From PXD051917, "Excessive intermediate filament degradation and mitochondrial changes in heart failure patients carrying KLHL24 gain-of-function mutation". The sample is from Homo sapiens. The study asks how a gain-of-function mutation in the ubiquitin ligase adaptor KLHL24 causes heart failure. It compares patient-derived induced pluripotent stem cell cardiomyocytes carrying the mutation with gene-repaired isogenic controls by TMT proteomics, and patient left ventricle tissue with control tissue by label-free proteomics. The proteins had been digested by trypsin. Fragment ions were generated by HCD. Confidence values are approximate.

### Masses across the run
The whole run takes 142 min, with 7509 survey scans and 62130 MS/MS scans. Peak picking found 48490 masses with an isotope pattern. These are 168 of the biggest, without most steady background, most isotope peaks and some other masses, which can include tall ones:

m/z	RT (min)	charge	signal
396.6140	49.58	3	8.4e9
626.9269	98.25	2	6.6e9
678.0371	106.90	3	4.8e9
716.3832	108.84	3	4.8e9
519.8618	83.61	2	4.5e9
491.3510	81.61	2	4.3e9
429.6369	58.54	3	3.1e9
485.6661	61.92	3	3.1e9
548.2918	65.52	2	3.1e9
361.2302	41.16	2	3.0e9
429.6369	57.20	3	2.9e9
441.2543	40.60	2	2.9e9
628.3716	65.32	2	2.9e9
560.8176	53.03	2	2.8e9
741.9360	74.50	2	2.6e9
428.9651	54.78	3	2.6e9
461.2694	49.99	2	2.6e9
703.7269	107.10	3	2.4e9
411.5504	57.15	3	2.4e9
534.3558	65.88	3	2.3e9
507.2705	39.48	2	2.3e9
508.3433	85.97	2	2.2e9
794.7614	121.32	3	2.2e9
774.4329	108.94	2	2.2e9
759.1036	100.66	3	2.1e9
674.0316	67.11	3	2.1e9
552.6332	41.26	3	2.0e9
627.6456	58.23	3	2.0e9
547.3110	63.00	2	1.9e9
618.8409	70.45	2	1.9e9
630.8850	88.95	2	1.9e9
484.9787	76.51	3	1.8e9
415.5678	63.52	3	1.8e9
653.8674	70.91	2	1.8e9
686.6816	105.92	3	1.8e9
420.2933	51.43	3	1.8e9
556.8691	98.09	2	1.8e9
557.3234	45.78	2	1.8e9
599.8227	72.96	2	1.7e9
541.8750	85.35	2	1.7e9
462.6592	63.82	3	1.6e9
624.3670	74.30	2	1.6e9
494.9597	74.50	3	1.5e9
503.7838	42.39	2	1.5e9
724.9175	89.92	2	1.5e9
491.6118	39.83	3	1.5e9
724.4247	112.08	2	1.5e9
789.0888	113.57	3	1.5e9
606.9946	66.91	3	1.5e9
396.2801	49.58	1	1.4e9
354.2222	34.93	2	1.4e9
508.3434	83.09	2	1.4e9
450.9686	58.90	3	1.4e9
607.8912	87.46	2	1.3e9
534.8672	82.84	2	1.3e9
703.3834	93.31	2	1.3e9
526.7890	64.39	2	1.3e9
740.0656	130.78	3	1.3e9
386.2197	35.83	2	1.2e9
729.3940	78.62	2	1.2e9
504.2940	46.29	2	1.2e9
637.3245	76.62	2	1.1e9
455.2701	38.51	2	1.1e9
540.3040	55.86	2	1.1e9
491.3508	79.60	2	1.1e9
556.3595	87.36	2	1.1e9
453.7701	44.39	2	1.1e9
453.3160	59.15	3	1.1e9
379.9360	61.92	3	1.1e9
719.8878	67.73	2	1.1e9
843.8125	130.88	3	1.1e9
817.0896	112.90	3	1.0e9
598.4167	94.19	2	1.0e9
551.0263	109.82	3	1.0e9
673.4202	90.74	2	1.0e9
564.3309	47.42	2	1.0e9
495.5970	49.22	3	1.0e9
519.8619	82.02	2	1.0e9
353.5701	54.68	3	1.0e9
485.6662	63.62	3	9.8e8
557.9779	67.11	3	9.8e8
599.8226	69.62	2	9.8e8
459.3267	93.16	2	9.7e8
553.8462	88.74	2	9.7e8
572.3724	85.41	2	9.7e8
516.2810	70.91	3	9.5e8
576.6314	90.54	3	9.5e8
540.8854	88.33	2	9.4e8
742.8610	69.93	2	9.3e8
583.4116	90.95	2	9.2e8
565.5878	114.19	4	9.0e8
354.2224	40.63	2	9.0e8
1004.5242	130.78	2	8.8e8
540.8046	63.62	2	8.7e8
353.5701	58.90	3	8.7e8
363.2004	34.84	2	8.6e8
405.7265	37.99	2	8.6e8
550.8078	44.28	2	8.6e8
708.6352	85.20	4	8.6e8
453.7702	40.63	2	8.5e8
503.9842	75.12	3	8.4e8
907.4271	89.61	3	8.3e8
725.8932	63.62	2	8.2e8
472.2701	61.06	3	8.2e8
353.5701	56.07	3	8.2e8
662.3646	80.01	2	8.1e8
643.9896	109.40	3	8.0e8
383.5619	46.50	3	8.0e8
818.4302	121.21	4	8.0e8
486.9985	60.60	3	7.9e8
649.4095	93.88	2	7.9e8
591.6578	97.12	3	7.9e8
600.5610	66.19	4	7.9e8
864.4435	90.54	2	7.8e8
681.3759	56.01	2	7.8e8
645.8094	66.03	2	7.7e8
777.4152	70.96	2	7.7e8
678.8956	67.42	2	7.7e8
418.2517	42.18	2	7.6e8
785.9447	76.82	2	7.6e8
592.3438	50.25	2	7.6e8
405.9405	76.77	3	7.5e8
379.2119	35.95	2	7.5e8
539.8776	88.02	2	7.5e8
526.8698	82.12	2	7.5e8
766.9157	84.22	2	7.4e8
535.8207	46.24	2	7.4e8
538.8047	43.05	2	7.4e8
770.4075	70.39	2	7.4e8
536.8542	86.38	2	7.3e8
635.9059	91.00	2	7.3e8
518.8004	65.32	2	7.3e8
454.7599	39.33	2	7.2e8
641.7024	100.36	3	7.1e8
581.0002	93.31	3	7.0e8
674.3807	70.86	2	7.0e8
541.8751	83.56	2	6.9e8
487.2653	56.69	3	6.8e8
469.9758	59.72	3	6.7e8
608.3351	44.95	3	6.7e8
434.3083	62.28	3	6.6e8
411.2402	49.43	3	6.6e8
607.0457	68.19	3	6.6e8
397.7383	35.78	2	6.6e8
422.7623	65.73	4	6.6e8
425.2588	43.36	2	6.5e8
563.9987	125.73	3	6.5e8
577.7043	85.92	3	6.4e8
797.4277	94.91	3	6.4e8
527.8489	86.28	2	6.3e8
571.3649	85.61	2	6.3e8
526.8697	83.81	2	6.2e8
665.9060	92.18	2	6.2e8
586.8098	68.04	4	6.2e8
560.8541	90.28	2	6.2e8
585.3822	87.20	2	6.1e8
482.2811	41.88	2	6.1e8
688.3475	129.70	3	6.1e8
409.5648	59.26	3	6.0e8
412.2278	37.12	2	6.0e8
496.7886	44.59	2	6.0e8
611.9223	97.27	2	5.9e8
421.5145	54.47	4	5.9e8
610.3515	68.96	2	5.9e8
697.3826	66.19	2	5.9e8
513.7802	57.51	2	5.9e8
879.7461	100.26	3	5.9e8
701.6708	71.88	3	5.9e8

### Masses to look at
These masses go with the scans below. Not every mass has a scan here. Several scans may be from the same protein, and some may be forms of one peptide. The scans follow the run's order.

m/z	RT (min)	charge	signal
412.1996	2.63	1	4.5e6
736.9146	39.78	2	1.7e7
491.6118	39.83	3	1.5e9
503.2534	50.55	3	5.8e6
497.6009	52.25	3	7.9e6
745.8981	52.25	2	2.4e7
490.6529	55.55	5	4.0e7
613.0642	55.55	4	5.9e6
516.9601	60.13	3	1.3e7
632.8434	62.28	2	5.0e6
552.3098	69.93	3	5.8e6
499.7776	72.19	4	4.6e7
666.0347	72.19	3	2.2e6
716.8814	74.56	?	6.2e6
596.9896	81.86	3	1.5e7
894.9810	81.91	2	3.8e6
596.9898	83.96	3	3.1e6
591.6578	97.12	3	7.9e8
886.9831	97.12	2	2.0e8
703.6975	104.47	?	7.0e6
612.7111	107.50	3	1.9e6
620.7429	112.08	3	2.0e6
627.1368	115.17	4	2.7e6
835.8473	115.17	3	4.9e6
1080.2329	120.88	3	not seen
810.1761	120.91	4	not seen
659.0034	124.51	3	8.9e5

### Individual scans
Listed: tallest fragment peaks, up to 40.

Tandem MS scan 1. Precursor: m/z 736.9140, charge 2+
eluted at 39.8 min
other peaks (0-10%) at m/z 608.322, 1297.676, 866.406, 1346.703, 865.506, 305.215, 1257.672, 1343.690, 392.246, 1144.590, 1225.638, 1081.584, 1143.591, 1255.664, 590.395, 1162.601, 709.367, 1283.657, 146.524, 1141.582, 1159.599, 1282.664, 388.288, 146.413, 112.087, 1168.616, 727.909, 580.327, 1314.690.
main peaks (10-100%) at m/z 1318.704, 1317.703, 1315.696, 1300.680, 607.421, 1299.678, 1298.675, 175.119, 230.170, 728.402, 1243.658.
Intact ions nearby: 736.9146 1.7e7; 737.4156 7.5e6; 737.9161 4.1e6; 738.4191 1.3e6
Ions assigned:
175.12: y1 +R
607.42: y2 +K[TMTpro]
865.51: y4 +EE
1081.58: y6 +SE
392.25: b1 +[TMTpro]-S
608.32: b3 +SE
866.41: b5 +EE
590.40: y2-NH3
580.33: a3
727.91: prec-H2O^2+
728.40: prec-NH3^2+
112.09: Imm-R-NH3
305.22: intact tag
Peptide: [TMTpro]-SSEEEK[TMTpro]R (prob. 0.95)
From: Sorbin and SH3 domain-containing protein 2 (SORBS2, O94875)

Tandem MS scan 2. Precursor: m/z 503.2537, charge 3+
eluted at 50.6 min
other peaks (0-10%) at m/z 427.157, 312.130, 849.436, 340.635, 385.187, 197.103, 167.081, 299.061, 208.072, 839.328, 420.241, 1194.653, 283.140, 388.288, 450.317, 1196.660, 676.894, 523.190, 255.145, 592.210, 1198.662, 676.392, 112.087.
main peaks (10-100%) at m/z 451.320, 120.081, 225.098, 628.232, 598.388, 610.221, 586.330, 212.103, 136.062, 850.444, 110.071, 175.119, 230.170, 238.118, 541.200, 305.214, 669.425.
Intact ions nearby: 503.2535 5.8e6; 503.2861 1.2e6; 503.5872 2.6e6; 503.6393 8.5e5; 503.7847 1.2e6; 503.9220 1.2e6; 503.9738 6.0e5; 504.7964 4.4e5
Ions assigned:
451.32: y1 +K[TMTpro]
598.39: y2 +F
669.43: y3 +A
225.10: b2 +SH
312.13: b3 +S
427.16: b4 +D
541.20: b5 +N
628.23: b6 +S
839.33: b8 +PN
523.19: b5-H2O
610.22: b6-H2O
197.10: a2
212.10: int(PN)
283.14: int(PNA)
110.07: Imm-H
120.08: Imm-F
305.21: intact tag
Peptide: SHSDNSPNAFK[TMTpro] (prob. 0.99)
From: Sorbin and SH3 domain-containing protein 2 (SORBS2, O94875)

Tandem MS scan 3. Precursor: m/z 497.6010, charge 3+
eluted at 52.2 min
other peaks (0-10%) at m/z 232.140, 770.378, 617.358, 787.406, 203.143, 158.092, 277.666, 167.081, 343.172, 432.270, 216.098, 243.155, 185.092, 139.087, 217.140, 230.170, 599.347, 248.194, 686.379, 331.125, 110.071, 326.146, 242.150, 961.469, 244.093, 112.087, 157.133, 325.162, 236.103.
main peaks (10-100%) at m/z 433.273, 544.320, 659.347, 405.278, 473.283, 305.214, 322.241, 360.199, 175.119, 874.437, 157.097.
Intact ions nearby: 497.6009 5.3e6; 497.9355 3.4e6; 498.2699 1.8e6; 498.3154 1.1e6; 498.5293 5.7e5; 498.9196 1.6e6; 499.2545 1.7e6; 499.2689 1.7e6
Ions assigned:
175.12: y1 +R
232.14: y2 +G
360.20: y3 +Q
473.28: y4 +L
544.32: y5 +A
659.35: y6 +D
787.41: y7 +Q
874.44: y8 +S
961.47: y9 +S
433.27: b1 +[TMTpro]-Q
617.36: b3 +PS
158.09: y1-NH3
343.17: y3-NH3
770.38: y7-NH3
599.35: b3-H2O
686.38: b4-H2O
405.28: a1
157.10: int(PS-CO)
167.08: int(PS-H2O)
185.09: int(PS)
216.10: int(SQ)
242.15: int(LQ)
244.09: int(QD)
331.13: int(SQD)
112.09: Imm-R-NH3
305.21: intact tag
Peptide: [TMTpro]-QPSSQDALQGR (prob. 0.99)
From: Inactive tyrosine-protein kinase 7 (PTK7, Q13308)

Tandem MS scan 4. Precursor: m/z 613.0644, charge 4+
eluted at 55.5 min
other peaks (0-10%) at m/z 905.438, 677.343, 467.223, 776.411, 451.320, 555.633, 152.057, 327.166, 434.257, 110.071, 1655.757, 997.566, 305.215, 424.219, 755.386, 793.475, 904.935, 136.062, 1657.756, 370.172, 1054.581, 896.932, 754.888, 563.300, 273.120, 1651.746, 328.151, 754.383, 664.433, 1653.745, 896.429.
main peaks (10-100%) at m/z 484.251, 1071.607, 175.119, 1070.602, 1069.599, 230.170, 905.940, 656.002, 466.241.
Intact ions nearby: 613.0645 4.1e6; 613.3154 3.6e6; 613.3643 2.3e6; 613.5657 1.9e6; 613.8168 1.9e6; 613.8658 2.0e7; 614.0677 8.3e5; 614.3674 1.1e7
Ions assigned:
175.12: y1 +R
484.25: y4 +PPD
677.34: y14^3+
555.63: b9^3+
656.00: b11^3+ +WD
273.12: y2-NH3
370.17: y3-NH3
466.24: y4-H2O
467.22: y4-NH3
110.07: Imm-H
305.22: intact tag
Peptide: [TMTpro]-DRSSTEK[TMTpro]HDWDPPDR (prob. 0.90)
From: Sorbin and SH3 domain-containing protein 2 (SORBS2, O94875)

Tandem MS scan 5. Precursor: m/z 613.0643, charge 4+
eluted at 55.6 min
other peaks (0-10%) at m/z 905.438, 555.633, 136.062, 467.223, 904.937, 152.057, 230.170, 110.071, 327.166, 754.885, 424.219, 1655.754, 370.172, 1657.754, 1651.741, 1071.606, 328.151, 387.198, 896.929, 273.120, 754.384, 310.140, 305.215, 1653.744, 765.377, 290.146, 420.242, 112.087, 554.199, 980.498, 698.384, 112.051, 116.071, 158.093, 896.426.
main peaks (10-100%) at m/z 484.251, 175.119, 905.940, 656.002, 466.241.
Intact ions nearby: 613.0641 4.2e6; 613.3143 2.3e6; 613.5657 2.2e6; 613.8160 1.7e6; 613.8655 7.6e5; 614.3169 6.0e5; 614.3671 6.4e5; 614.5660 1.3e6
Same precursor as scan 4 and at about the same time. The peaks in common include scan 4's b9^3+, b11^3+, y1 and y4.
Ions assigned:
175.12: y1 +R
290.15: y2 +D
387.20: y3 +P
484.25: y4 +P
420.24: b1 +[TMTpro]-D
980.50: b6
555.63: b9^3+ +K[TMTpro]HD
656.00: b11^3+ +WD
158.09: y1-NH3
273.12: y2-NH3
370.17: y3-NH3
466.24: y4-H2O
467.22: y4-NH3
698.38: b7-NH3^2+
310.14: int(DPP)
554.20: int(HDWD)
110.07: Imm-H
112.09: Imm-R-NH3
305.22: intact tag
Peptide: [TMTpro]-DRSSTEK[TMTpro]HDWDPPDR (prob. 0.99)
From: Sorbin and SH3 domain-containing protein 2 (SORBS2, O94875)

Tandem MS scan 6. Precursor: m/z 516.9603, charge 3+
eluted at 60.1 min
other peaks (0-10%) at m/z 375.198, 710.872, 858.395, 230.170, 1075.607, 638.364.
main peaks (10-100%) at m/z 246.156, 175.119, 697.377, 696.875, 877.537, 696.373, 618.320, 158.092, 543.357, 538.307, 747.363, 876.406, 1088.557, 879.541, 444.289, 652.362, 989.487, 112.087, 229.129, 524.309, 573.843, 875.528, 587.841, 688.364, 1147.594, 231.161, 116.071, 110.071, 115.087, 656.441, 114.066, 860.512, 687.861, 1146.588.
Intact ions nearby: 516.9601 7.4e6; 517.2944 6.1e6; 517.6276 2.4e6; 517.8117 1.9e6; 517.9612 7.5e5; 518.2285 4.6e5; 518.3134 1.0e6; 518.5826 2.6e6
Ions assigned:
175.12: y1 +R
246.16: y2 +A
375.20: y3 +E
618.32: y6 +GSV
747.36: y7 +E
876.41: y8 +E
989.49: y9 +L
1088.56: y10 +V
231.16: b1^2+ +[TMTpro]-R
1075.61: b7
538.31: b7^2+
587.84: b8^2+ +V
652.36: b9^2+ +E
158.09: y1-NH3
229.13: y2-NH3
858.40: y8-H2O
543.36: b2-NH3
656.44: b3-NH3
112.09: Imm-R-NH3
Peptide: [TMTpro]-RVLEEGSVEAR (prob. 0.99)
From: Coiled-coil domain-containing protein 124 (CCDC124, Q96CT7)

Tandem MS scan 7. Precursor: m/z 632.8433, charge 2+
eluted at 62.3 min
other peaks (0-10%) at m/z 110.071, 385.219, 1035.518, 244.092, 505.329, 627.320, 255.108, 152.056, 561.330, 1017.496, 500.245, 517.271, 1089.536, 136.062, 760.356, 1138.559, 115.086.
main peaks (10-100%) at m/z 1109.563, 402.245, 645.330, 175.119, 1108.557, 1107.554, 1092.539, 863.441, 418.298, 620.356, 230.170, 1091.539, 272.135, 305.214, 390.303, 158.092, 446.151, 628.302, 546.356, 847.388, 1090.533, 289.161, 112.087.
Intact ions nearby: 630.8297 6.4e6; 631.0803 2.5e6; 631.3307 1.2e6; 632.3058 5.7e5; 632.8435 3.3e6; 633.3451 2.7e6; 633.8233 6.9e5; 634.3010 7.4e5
Ions assigned:
175.12: y1 +R
289.16: y2 +N
402.25: y3 +L
517.27: y4 +D
645.33: y5 +Q
760.36: y6 +D
847.39: y7 +S
418.30: b1 +[TMTpro]-I
505.33: b2 +S
620.36: b3 +D
863.44: b5 +QD
158.09: y1-NH3
272.14: y2-NH3
385.22: y3-NH3
500.25: y4-NH3
627.32: y5-H2O
628.30: y5-NH3
390.30: a1
244.09: int(DQ)
446.15: int(SDQD)
112.09: Imm-R-NH3
305.21: intact tag
Peptide: [TMTpro]-ISDQDLNR (prob. 0.99)
From: Ribonucleases P/MRP protein subunit POP1 (POP1, Q99575)

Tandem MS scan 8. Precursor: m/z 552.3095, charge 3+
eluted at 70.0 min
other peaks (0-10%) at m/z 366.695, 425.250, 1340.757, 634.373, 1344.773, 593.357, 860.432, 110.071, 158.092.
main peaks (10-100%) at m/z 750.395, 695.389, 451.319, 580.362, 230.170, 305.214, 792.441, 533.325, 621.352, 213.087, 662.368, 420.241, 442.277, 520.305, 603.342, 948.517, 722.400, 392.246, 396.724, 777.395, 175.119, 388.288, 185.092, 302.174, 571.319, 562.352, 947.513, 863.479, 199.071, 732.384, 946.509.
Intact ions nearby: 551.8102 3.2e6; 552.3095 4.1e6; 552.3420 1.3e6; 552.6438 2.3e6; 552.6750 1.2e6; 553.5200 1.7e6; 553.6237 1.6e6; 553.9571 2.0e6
Ions assigned:
451.32: y1 +K[TMTpro]
580.36: y2 +E
695.39: y3 +D
792.44: y4 +P
396.72: y4^2+
392.25: b1 +[TMTpro]-S
520.31: b2 +Q
621.35: b3 +T
750.40: b4 +E
863.48: b5 +L
562.35: y2-H2O
603.34: b3-H2O
732.38: b4-H2O
593.36: a3
722.40: a4
185.09: int(PD-CO)
213.09: int(PD)
305.21: intact tag
Peptide: [TMTpro]-SQTELPDEK[TMTpro] (prob. 0.99)
From: Ribonucleases P/MRP protein subunit POP1 (POP1, Q99575)

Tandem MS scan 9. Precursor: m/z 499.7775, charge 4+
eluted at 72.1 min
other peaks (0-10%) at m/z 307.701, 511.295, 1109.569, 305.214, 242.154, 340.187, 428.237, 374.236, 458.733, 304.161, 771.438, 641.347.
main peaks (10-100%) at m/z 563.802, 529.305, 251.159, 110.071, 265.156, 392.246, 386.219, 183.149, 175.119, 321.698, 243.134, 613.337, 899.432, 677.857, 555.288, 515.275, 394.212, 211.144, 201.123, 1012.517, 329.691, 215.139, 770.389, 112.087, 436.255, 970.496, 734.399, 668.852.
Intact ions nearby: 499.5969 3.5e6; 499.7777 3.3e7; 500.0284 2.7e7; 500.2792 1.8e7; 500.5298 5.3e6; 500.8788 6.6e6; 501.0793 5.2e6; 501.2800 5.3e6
Ions assigned:
175.12: y1 +R
329.69: y5^2+
394.21: y6^2+ +E
458.73: y7^2+ +E
515.28: y8^2+ +L
563.80: y9^2+ +P
613.34: y10^2+ +V
677.86: y11^2+ +E
734.40: y12^2+ +L
392.25: b1 +[TMTpro]-S
529.31: b2 +H
265.16: b2^2+
321.70: b3^2+ +L
771.44: b4 +E
386.22: b4^2+
428.24: y3-NH3
641.35: y5-NH3
770.39: y6-NH3
899.43: y7-NH3
1012.52: y8-NH3
1109.57: y9-NH3
555.29: y9-NH3^2+
668.85: y11-H2O^2+
511.30: b2-H2O
183.15: int(PL-CO)
211.14: int(PL)
215.14: int(LE-CO)
243.13: int(LE)
340.19: int(PLE)
110.07: Imm-H
112.09: Imm-R-NH3
305.21: intact tag
Peptide: [TMTpro]-SHLEVPLEENVNRR (prob. 0.99)
From: Coiled-coil domain-containing protein 124 (CCDC124, Q96CT7)

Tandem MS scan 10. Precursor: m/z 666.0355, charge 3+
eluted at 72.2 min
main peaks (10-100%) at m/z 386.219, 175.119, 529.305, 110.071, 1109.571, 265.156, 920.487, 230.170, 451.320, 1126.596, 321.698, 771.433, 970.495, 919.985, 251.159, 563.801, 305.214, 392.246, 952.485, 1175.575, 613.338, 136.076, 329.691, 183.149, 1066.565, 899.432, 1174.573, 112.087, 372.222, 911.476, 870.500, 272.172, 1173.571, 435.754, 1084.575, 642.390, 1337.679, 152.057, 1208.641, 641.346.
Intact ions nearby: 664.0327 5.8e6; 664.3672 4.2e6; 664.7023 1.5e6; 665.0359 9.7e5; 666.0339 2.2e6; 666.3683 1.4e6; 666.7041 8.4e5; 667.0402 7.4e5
The same neutral mass as scan 9, at another charge and at about the same time. The peaks in common include scan 9's b2^2+, b3^2+, b4, b4^2+, y1, y5^2+, y9^2+ and y10^2+.
Ions assigned:
175.12: y1 +R
329.69: y5^2+
1126.60: y9
563.80: y9^2+
613.34: y10^2+ +V
392.25: b1 +[TMTpro]-S
529.31: b2 +H
265.16: b2^2+
642.39: b3 +L
321.70: b3^2+
771.43: b4 +E
386.22: b4^2+
870.50: b5 +V
435.75: b5^2+
641.35: y5-NH3
899.43: y7-NH3
1109.57: y9-NH3
1208.64: y10-NH3
1337.68: y11-NH3
110.07: Imm-H
112.09: Imm-R-NH3
305.21: intact tag
Peptide: [TMTpro]-SHLEVPLEENVNRR (prob. 0.99)
From: Coiled-coil domain-containing protein 124 (CCDC124, Q96CT7)

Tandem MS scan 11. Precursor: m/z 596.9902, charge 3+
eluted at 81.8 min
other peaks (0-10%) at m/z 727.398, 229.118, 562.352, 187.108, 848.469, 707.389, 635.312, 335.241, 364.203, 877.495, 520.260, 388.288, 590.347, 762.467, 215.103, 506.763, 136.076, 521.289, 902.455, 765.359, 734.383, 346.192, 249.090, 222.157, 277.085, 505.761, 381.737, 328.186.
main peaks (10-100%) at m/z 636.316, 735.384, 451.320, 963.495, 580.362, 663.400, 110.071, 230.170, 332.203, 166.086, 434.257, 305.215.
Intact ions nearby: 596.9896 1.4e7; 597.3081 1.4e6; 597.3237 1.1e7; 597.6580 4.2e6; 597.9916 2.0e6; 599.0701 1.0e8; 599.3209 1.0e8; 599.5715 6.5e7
Ions assigned:
451.32: y1 +K[TMTpro]
580.36: y2 +E
727.40: y3 +M[Oxidation]
364.20: y3^2+
434.26: b1 +[TMTpro]-E
521.29: b2 +S
636.32: b3 +D
735.38: b4 +V
848.47: b5 +I
963.50: b6 +D
562.35: y2-H2O
663.40: y3-CH4SO
332.20: y3-CH4SO^2+
762.47: y4-CH4SO
877.50: y5-CH4SO
707.39: a4
187.11: int(DV-CO)
215.10: int(DV)
229.12: int(ID)
249.09: int(M[Oxidation]E-CO)
277.09: int(M[Oxidation]E)
328.19: int(DVI)
305.22: intact tag
Peptide: [TMTpro]-ESDVIDVM[Oxidation]EK[TMTpro] (prob. 0.99)
From: Sorbin and SH3 domain-containing protein 2 (SORBS2, O94875)

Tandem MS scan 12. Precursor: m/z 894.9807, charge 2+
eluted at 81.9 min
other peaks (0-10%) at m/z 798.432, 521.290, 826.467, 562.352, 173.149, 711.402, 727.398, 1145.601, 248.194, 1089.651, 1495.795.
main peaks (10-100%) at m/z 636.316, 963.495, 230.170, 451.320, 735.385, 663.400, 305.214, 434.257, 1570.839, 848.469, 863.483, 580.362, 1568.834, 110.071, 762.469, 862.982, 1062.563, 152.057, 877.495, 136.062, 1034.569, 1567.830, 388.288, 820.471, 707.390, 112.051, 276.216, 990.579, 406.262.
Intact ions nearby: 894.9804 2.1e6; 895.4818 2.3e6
Same neutral mass as scan 11, in a different charge state and at about the same time. Shared peaks include that scan's b2, b3, b4, b5, b6, y1, y2 and y3.
Ions assigned:
451.32: y1 +K[TMTpro]
580.36: y2 +E
727.40: y3 +M[Oxidation]
826.47: y4 +V
434.26: b1 +[TMTpro]-E
521.29: b2 +S
636.32: b3 +D
735.39: b4 +V
848.47: b5 +I
963.50: b6 +D
1062.56: b7 +V
562.35: y2-H2O
663.40: y3-CH4SO
762.47: y4-CH4SO
877.50: y5-CH4SO
990.58: y6-CH4SO
1089.65: y7-CH4SO
1145.60: b8-CH4SO
406.26: a1
707.39: a4
820.47: a5
1034.57: a7
862.98: prec-CH4SO^2+
305.21: intact tag
863.48: prec-CH4SO^2+ isotope
Peptide: [TMTpro]-ESDVIDVM[Oxidation]EK[TMTpro] (prob. 0.99)
From: Sorbin and SH3 domain-containing protein 2 (SORBS2, O94875)

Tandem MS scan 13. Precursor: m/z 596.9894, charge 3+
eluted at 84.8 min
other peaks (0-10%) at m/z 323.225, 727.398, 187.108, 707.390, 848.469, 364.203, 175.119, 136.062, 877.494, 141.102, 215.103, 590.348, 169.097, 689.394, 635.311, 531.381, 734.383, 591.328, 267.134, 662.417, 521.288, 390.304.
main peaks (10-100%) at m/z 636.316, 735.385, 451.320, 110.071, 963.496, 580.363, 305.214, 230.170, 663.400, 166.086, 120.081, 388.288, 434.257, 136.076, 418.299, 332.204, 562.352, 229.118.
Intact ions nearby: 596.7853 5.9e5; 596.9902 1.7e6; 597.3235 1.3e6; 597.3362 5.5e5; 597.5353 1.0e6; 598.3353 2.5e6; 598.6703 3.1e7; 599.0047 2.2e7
The same neutral mass as scan 12, in a different charge state, but 3 min later. The peaks in common include that scan's b2, b3, b4, b5, b6, y1, y2 and y3.
Ions assigned:
451.32: y1 +K[TMTpro]
580.36: y2 +E
727.40: y3 +M[Oxidation]
364.20: y3^2+
434.26: b1 +[TMTpro]-E
521.29: b2 +S
636.32: b3 +D
735.39: b4 +V
848.47: b5 +I
963.50: b6 +D
562.35: y2-H2O
663.40: y3-CH4SO
332.20: y3-CH4SO^2+
877.49: y5-CH4SO
707.39: a4
187.11: int(DV-CO)
215.10: int(DV)
229.12: int(ID)
305.21: intact tag
Peptide: [TMTpro]-ESDVIDVM[Oxidation]EK[TMTpro] (prob. 0.99)
From: Sorbin and SH3 domain-containing protein 2 (SORBS2, O94875)

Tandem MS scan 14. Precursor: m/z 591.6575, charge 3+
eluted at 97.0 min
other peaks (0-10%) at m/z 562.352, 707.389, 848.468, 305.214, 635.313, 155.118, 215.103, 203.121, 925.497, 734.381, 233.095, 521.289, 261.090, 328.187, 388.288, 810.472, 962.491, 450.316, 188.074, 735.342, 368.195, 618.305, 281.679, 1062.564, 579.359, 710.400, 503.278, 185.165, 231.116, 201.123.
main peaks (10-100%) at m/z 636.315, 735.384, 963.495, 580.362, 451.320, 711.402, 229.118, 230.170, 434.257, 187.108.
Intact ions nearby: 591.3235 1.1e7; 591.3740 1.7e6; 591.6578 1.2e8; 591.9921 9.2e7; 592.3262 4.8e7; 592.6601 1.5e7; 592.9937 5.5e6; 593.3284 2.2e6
Relative to scan 13, the neutral mass is about 16.00 Da lighter. Shared peaks include scan 13's b1, b2, b3, b4, b5, b6, y1 and y2. Shifted by that mass: scan 13's y3 to 711.40.
Ions assigned:
451.32: y1 +K[TMTpro]
580.36: y2 +E
711.40: y3 +M
810.47: y4 +V
925.50: y5 +D
434.26: b1 +[TMTpro]-E
521.29: b2 +S
636.32: b3 +D
735.38: b4 +V
848.47: b5 +I
963.50: b6 +D
1062.56: b7 +V
562.35: y2-H2O
281.68: y2-H2O^2+
503.28: b2-H2O
618.31: b3-H2O
707.39: a4
187.11: int(DV-CO)
201.12: int(ID-CO)
203.12: int(VM-CO)
215.10: int(DV)
229.12: int(ID)
231.12: int(VM)
233.10: int(ME-CO)
261.09: int(ME)
328.19: int(DVI)
305.21: intact tag
Peptide: [TMTpro]-ESDVIDVMEK[TMTpro] (prob. 0.99)
From: Sorbin and SH3 domain-containing protein 2 (SORBS2, O94875)

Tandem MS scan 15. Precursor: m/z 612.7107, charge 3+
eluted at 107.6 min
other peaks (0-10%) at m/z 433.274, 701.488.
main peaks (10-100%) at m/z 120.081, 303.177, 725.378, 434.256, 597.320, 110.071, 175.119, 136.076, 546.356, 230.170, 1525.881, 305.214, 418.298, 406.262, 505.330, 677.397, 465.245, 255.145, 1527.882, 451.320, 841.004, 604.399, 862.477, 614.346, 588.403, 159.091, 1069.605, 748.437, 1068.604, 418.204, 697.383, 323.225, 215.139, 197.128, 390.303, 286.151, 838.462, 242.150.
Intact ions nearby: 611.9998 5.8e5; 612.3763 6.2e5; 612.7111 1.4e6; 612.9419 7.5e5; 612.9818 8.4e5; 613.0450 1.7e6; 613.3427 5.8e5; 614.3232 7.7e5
Ions assigned:
175.12: y1 +R
303.18: y2 +Q
418.20: y3 +D
418.30: b1 +[TMTpro]-I
588.40: b3 +LG
701.49: b4 +L
286.15: y2-NH3
390.30: a1
305.21: intact tag
Peptide: [TMTpro]-ILGLLGK[TMTpro]DDQR (prob. 0.99)
From: AP-4 complex subunit epsilon-1 (AP4E1, Q9UPM8)

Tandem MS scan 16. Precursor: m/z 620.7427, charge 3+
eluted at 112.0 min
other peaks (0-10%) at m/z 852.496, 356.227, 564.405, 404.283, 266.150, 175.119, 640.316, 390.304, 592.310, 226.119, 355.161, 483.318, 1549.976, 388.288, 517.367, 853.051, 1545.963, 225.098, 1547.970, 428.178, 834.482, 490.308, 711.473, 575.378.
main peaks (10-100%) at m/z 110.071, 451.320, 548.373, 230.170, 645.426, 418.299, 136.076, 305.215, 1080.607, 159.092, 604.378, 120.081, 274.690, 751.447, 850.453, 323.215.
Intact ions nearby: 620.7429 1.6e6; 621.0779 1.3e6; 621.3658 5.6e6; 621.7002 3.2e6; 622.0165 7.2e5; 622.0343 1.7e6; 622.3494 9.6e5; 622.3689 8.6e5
Ions assigned:
451.32: y1 +K[TMTpro]
564.41: y2 +L
711.47: y3 +F
418.30: b1 +[TMTpro]-L
483.32: b3^2+ +K[TMTpro]D
575.38: b5^2+ +LA
390.30: a1
120.08: Imm-F
305.22: intact tag
Peptide: [TMTpro]-LK[TMTpro]DLAFLK[TMTpro] (prob. 0.99)
From: SLC35A4 upstream open reading frame protein (SLC35A4, L0R6Q1)
Looks chimeric with: [TMTpro]-LWFTLDHPPK[TMTpro]/3 at m/z 621.37, with y2 548.37, b2 604.38, y3 645.43, b3 751.45, b4 852.50, b6 1080.61

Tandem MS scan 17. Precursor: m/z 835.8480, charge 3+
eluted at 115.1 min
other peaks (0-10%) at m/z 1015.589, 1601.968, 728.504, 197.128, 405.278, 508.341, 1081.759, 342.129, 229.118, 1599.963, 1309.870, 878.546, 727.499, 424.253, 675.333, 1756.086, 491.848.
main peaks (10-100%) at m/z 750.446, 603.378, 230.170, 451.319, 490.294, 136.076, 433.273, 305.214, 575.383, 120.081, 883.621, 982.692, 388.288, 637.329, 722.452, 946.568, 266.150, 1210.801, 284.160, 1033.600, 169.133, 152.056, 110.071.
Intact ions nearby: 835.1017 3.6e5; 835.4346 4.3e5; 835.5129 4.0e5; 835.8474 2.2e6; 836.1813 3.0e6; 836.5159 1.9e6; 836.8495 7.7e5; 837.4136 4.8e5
Ions assigned:
451.32: y1 +K[TMTpro]
883.62: y2 +K[TMTpro]
982.69: y3 +V
491.85: y3^2+
1081.76: y4 +V
1210.80: y5 +E
1309.87: y6 +V
1756.09: y10
878.55: y10^2+
433.27: b1 +[TMTpro]-Q
490.29: b2 +G
603.38: b3 +I
750.45: b4 +F
946.57: b6 +PV
1033.60: b7 +S
1015.59: b7-H2O
405.28: a1
575.38: a3
722.45: a4
169.13: int(PV-CO)
197.13: int(PV)
229.12: int(VE)
266.15: int(PVS-H2O)
284.16: int(PVS)
675.33: int(PVSYVE)
120.08: Imm-F
136.08: Imm-Y
305.21: intact tag
Peptide: [TMTpro]-QGIFPVSYVEVVK[TMTpro]K[TMTpro] (prob. 0.99)
From: Sorbin and SH3 domain-containing protein 2 (SORBS2, O94875)

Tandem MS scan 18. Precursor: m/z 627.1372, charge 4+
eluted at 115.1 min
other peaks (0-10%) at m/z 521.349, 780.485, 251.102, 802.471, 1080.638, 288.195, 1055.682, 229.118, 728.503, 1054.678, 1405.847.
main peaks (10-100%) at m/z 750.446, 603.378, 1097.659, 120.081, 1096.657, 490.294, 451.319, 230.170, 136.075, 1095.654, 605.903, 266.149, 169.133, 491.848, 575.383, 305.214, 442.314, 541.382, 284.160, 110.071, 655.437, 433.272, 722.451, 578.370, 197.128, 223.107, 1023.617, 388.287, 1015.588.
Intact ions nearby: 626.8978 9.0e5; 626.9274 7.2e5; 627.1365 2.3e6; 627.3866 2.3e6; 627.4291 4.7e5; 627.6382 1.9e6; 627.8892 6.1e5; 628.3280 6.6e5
Same neutral mass as scan 17, in a different charge state and at about the same time. The peaks in common include that scan's b1, b2, b3, b4, y1 and y3^2+.
Ions assigned:
451.32: y1 +K[TMTpro]
442.31: y2^2+ +K[TMTpro]
491.85: y3^2+ +V
541.38: y4^2+ +V
605.90: y5^2+ +E
655.44: y6^2+ +V
780.49: y8^2+ +SY
433.27: b1 +[TMTpro]-Q
490.29: b2 +G
603.38: b3 +I
750.45: b4 +F
1015.59: b7-H2O
575.38: a3
722.45: a4
169.13: int(PV-CO)
197.13: int(PV)
223.11: int(SY-CO)
229.12: int(VE)
251.10: int(SY)
266.15: int(PVS-H2O)
284.16: int(PVS)
120.08: Imm-F
136.08: Imm-Y
305.21: intact tag
Peptide: [TMTpro]-QGIFPVSYVEVVK[TMTpro]K[TMTpro] (prob. 0.99)
From: Sorbin and SH3 domain-containing protein 2 (SORBS2, O94875)

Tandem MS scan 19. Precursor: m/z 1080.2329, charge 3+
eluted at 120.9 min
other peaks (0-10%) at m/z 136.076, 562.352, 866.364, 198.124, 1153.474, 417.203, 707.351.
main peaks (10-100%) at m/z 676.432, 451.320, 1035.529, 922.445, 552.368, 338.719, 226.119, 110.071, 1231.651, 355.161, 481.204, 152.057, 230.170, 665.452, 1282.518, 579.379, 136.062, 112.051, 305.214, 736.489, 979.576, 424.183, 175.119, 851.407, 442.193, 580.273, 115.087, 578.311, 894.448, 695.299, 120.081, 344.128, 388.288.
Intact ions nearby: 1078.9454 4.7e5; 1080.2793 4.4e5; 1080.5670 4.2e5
Ions assigned:
451.32: y1 +K[TMTpro]
552.37: y2 +T
665.45: y3 +I
736.49: y4 +A
979.58: y6 +DQ
578.31: b3 +[TMTpro]-TGD
707.35: b4 +E
851.41: b6 +SG
922.45: b7 +A
1035.53: b8 +L
1231.65: b10 +PV
894.45: a7
355.16: int(PQE)
442.19: int(PQES)
305.21: intact tag
Peptide: [TMTpro]-TGDESGALPVPQESIMENVDQAITK[TMTpro] via the M+1 peak (prob. 0.90)
From: AP-4 complex subunit epsilon-1 (AP4E1, Q9UPM8)

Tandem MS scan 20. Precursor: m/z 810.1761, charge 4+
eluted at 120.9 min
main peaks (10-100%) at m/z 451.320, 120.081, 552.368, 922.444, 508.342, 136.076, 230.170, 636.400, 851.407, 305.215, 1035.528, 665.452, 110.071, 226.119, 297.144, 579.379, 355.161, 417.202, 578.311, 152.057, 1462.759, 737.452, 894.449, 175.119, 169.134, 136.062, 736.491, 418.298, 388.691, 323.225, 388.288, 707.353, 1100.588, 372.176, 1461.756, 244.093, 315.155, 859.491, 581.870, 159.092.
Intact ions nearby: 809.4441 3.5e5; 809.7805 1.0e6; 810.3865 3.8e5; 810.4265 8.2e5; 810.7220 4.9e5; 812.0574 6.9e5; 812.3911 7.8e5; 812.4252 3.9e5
Ions assigned:
451.32: y1 +K[TMTpro]
552.37: y2 +T
665.45: y3 +I
736.49: y4 +A
578.31: b3 +[TMTpro]-TGD
707.35: b4 +E
851.41: b6 +SG
922.44: b7 +A
1035.53: b8 +L
894.45: a7
355.16: int(PQE)
305.22: intact tag
Peptide: [TMTpro]-TGDESGALPVPQESIMENVDQAITK[TMTpro] (prob. 0.90)
From: AP-4 complex subunit epsilon-1 (AP4E1, Q9UPM8)

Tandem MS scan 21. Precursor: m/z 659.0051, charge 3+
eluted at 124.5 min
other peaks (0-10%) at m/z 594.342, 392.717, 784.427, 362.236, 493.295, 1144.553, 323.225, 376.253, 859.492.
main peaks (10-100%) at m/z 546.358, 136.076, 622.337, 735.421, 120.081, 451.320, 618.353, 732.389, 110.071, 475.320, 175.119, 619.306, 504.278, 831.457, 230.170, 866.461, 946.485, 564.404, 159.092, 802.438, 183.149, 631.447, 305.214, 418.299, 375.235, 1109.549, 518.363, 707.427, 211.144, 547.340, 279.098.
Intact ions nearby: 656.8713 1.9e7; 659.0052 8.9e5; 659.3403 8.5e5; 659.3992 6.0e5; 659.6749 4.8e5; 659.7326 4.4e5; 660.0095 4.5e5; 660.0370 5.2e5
Ions assigned:
175.12: y1 +R
375.24: y3 +SL
504.28: y4 +E
619.31: y5 +D
732.39: y6 +L
831.46: y7 +V
946.49: y8 +D
1109.55: y9 +Y
493.30: b2 +[TMTpro]-TS
622.34: b3 +E
735.42: b4 +L
866.46: b5 +M
1144.55: b7 +YD
594.34: a3
707.43: a4
279.10: int(YD)
136.08: Imm-Y
305.21: intact tag
Peptide: [TMTpro]-TSELMYDVLDESLR (prob. 0.99)
From: AP-4 complex subunit epsilon-1 (AP4E1, Q9UPM8)

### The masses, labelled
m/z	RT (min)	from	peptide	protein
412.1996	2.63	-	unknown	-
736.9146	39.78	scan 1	[TMTpro]-SSEEEK[TMTpro]R	SORBS2
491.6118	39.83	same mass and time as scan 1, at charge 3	[TMTpro]-SSEEEK[TMTpro]R	SORBS2
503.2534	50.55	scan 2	SHSDNSPNAFK[TMTpro]	SORBS2
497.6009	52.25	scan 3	[TMTpro]-QPSSQDALQGR	PTK7
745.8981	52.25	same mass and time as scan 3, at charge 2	[TMTpro]-QPSSQDALQGR	PTK7
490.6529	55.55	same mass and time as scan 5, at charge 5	[TMTpro]-DRSSTEK[TMTpro]HDWDPPDR	SORBS2
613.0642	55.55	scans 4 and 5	[TMTpro]-DRSSTEK[TMTpro]HDWDPPDR	SORBS2
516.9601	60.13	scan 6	[TMTpro]-RVLEEGSVEAR	CCDC124
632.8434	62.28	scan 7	[TMTpro]-ISDQDLNR	POP1
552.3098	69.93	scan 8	[TMTpro]-SQTELPDEK[TMTpro]	POP1
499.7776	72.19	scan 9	[TMTpro]-SHLEVPLEENVNRR	CCDC124
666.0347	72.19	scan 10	[TMTpro]-SHLEVPLEENVNRR	CCDC124
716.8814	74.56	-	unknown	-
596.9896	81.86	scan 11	[TMTpro]-ESDVIDVM[Oxidation]EK[TMTpro]	SORBS2
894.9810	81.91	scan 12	[TMTpro]-ESDVIDVM[Oxidation]EK[TMTpro]	SORBS2
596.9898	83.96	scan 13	[TMTpro]-ESDVIDVM[Oxidation]EK[TMTpro]	SORBS2
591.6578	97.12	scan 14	[TMTpro]-ESDVIDVMEK[TMTpro]	SORBS2
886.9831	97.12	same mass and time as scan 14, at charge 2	[TMTpro]-ESDVIDVMEK[TMTpro]	SORBS2
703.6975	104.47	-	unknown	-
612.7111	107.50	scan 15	[TMTpro]-ILGLLGK[TMTpro]DDQR	AP4E1
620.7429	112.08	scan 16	[TMTpro]-LK[TMTpro]DLAFLK[TMTpro]	SLC35A4
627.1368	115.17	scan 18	[TMTpro]-QGIFPVSYVEVVK[TMTpro]K[TMTpro]	SORBS2
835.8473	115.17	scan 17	[TMTpro]-QGIFPVSYVEVVK[TMTpro]K[TMTpro]	SORBS2
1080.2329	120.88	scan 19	[TMTpro]-TGDESGALPVPQESIMENVDQAITK[TMTpro] via the M+1 peak	AP4E1
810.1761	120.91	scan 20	[TMTpro]-TGDESGALPVPQESIMENVDQAITK[TMTpro]	AP4E1
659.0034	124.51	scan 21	[TMTpro]-TSELMYDVLDESLR	AP4E1

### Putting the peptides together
- Scans 1, 2, 4, 5, 11, 12, 13, 14, 17 and 18: 5 peptides of Sorbin and SH3 domain-containing protein 2 (SORBS2, O94875). These scans cover residues 57-63, 152-162, 184-198, 986-999 and 1064-1073 of its 1100 residues.
- Scans 6, 9 and 10: 2 peptides of Coiled-coil domain-containing protein 124 (CCDC124, Q96CT7). These scans cover residues 122-145 of its 223 residues.
- Scans 7 and 8: 2 peptides of Ribonucleases P/MRP protein subunit POP1 (POP1, Q99575). These scans cover residues 371-379 and 567-574 of its 1024 residues.
- Scans 15, 19, 20 and 21: 3 peptides of AP-4 complex subunit epsilon-1 (AP4E1, Q9UPM8). These scans cover residues 280-304 and 723-747 of its 1137 residues.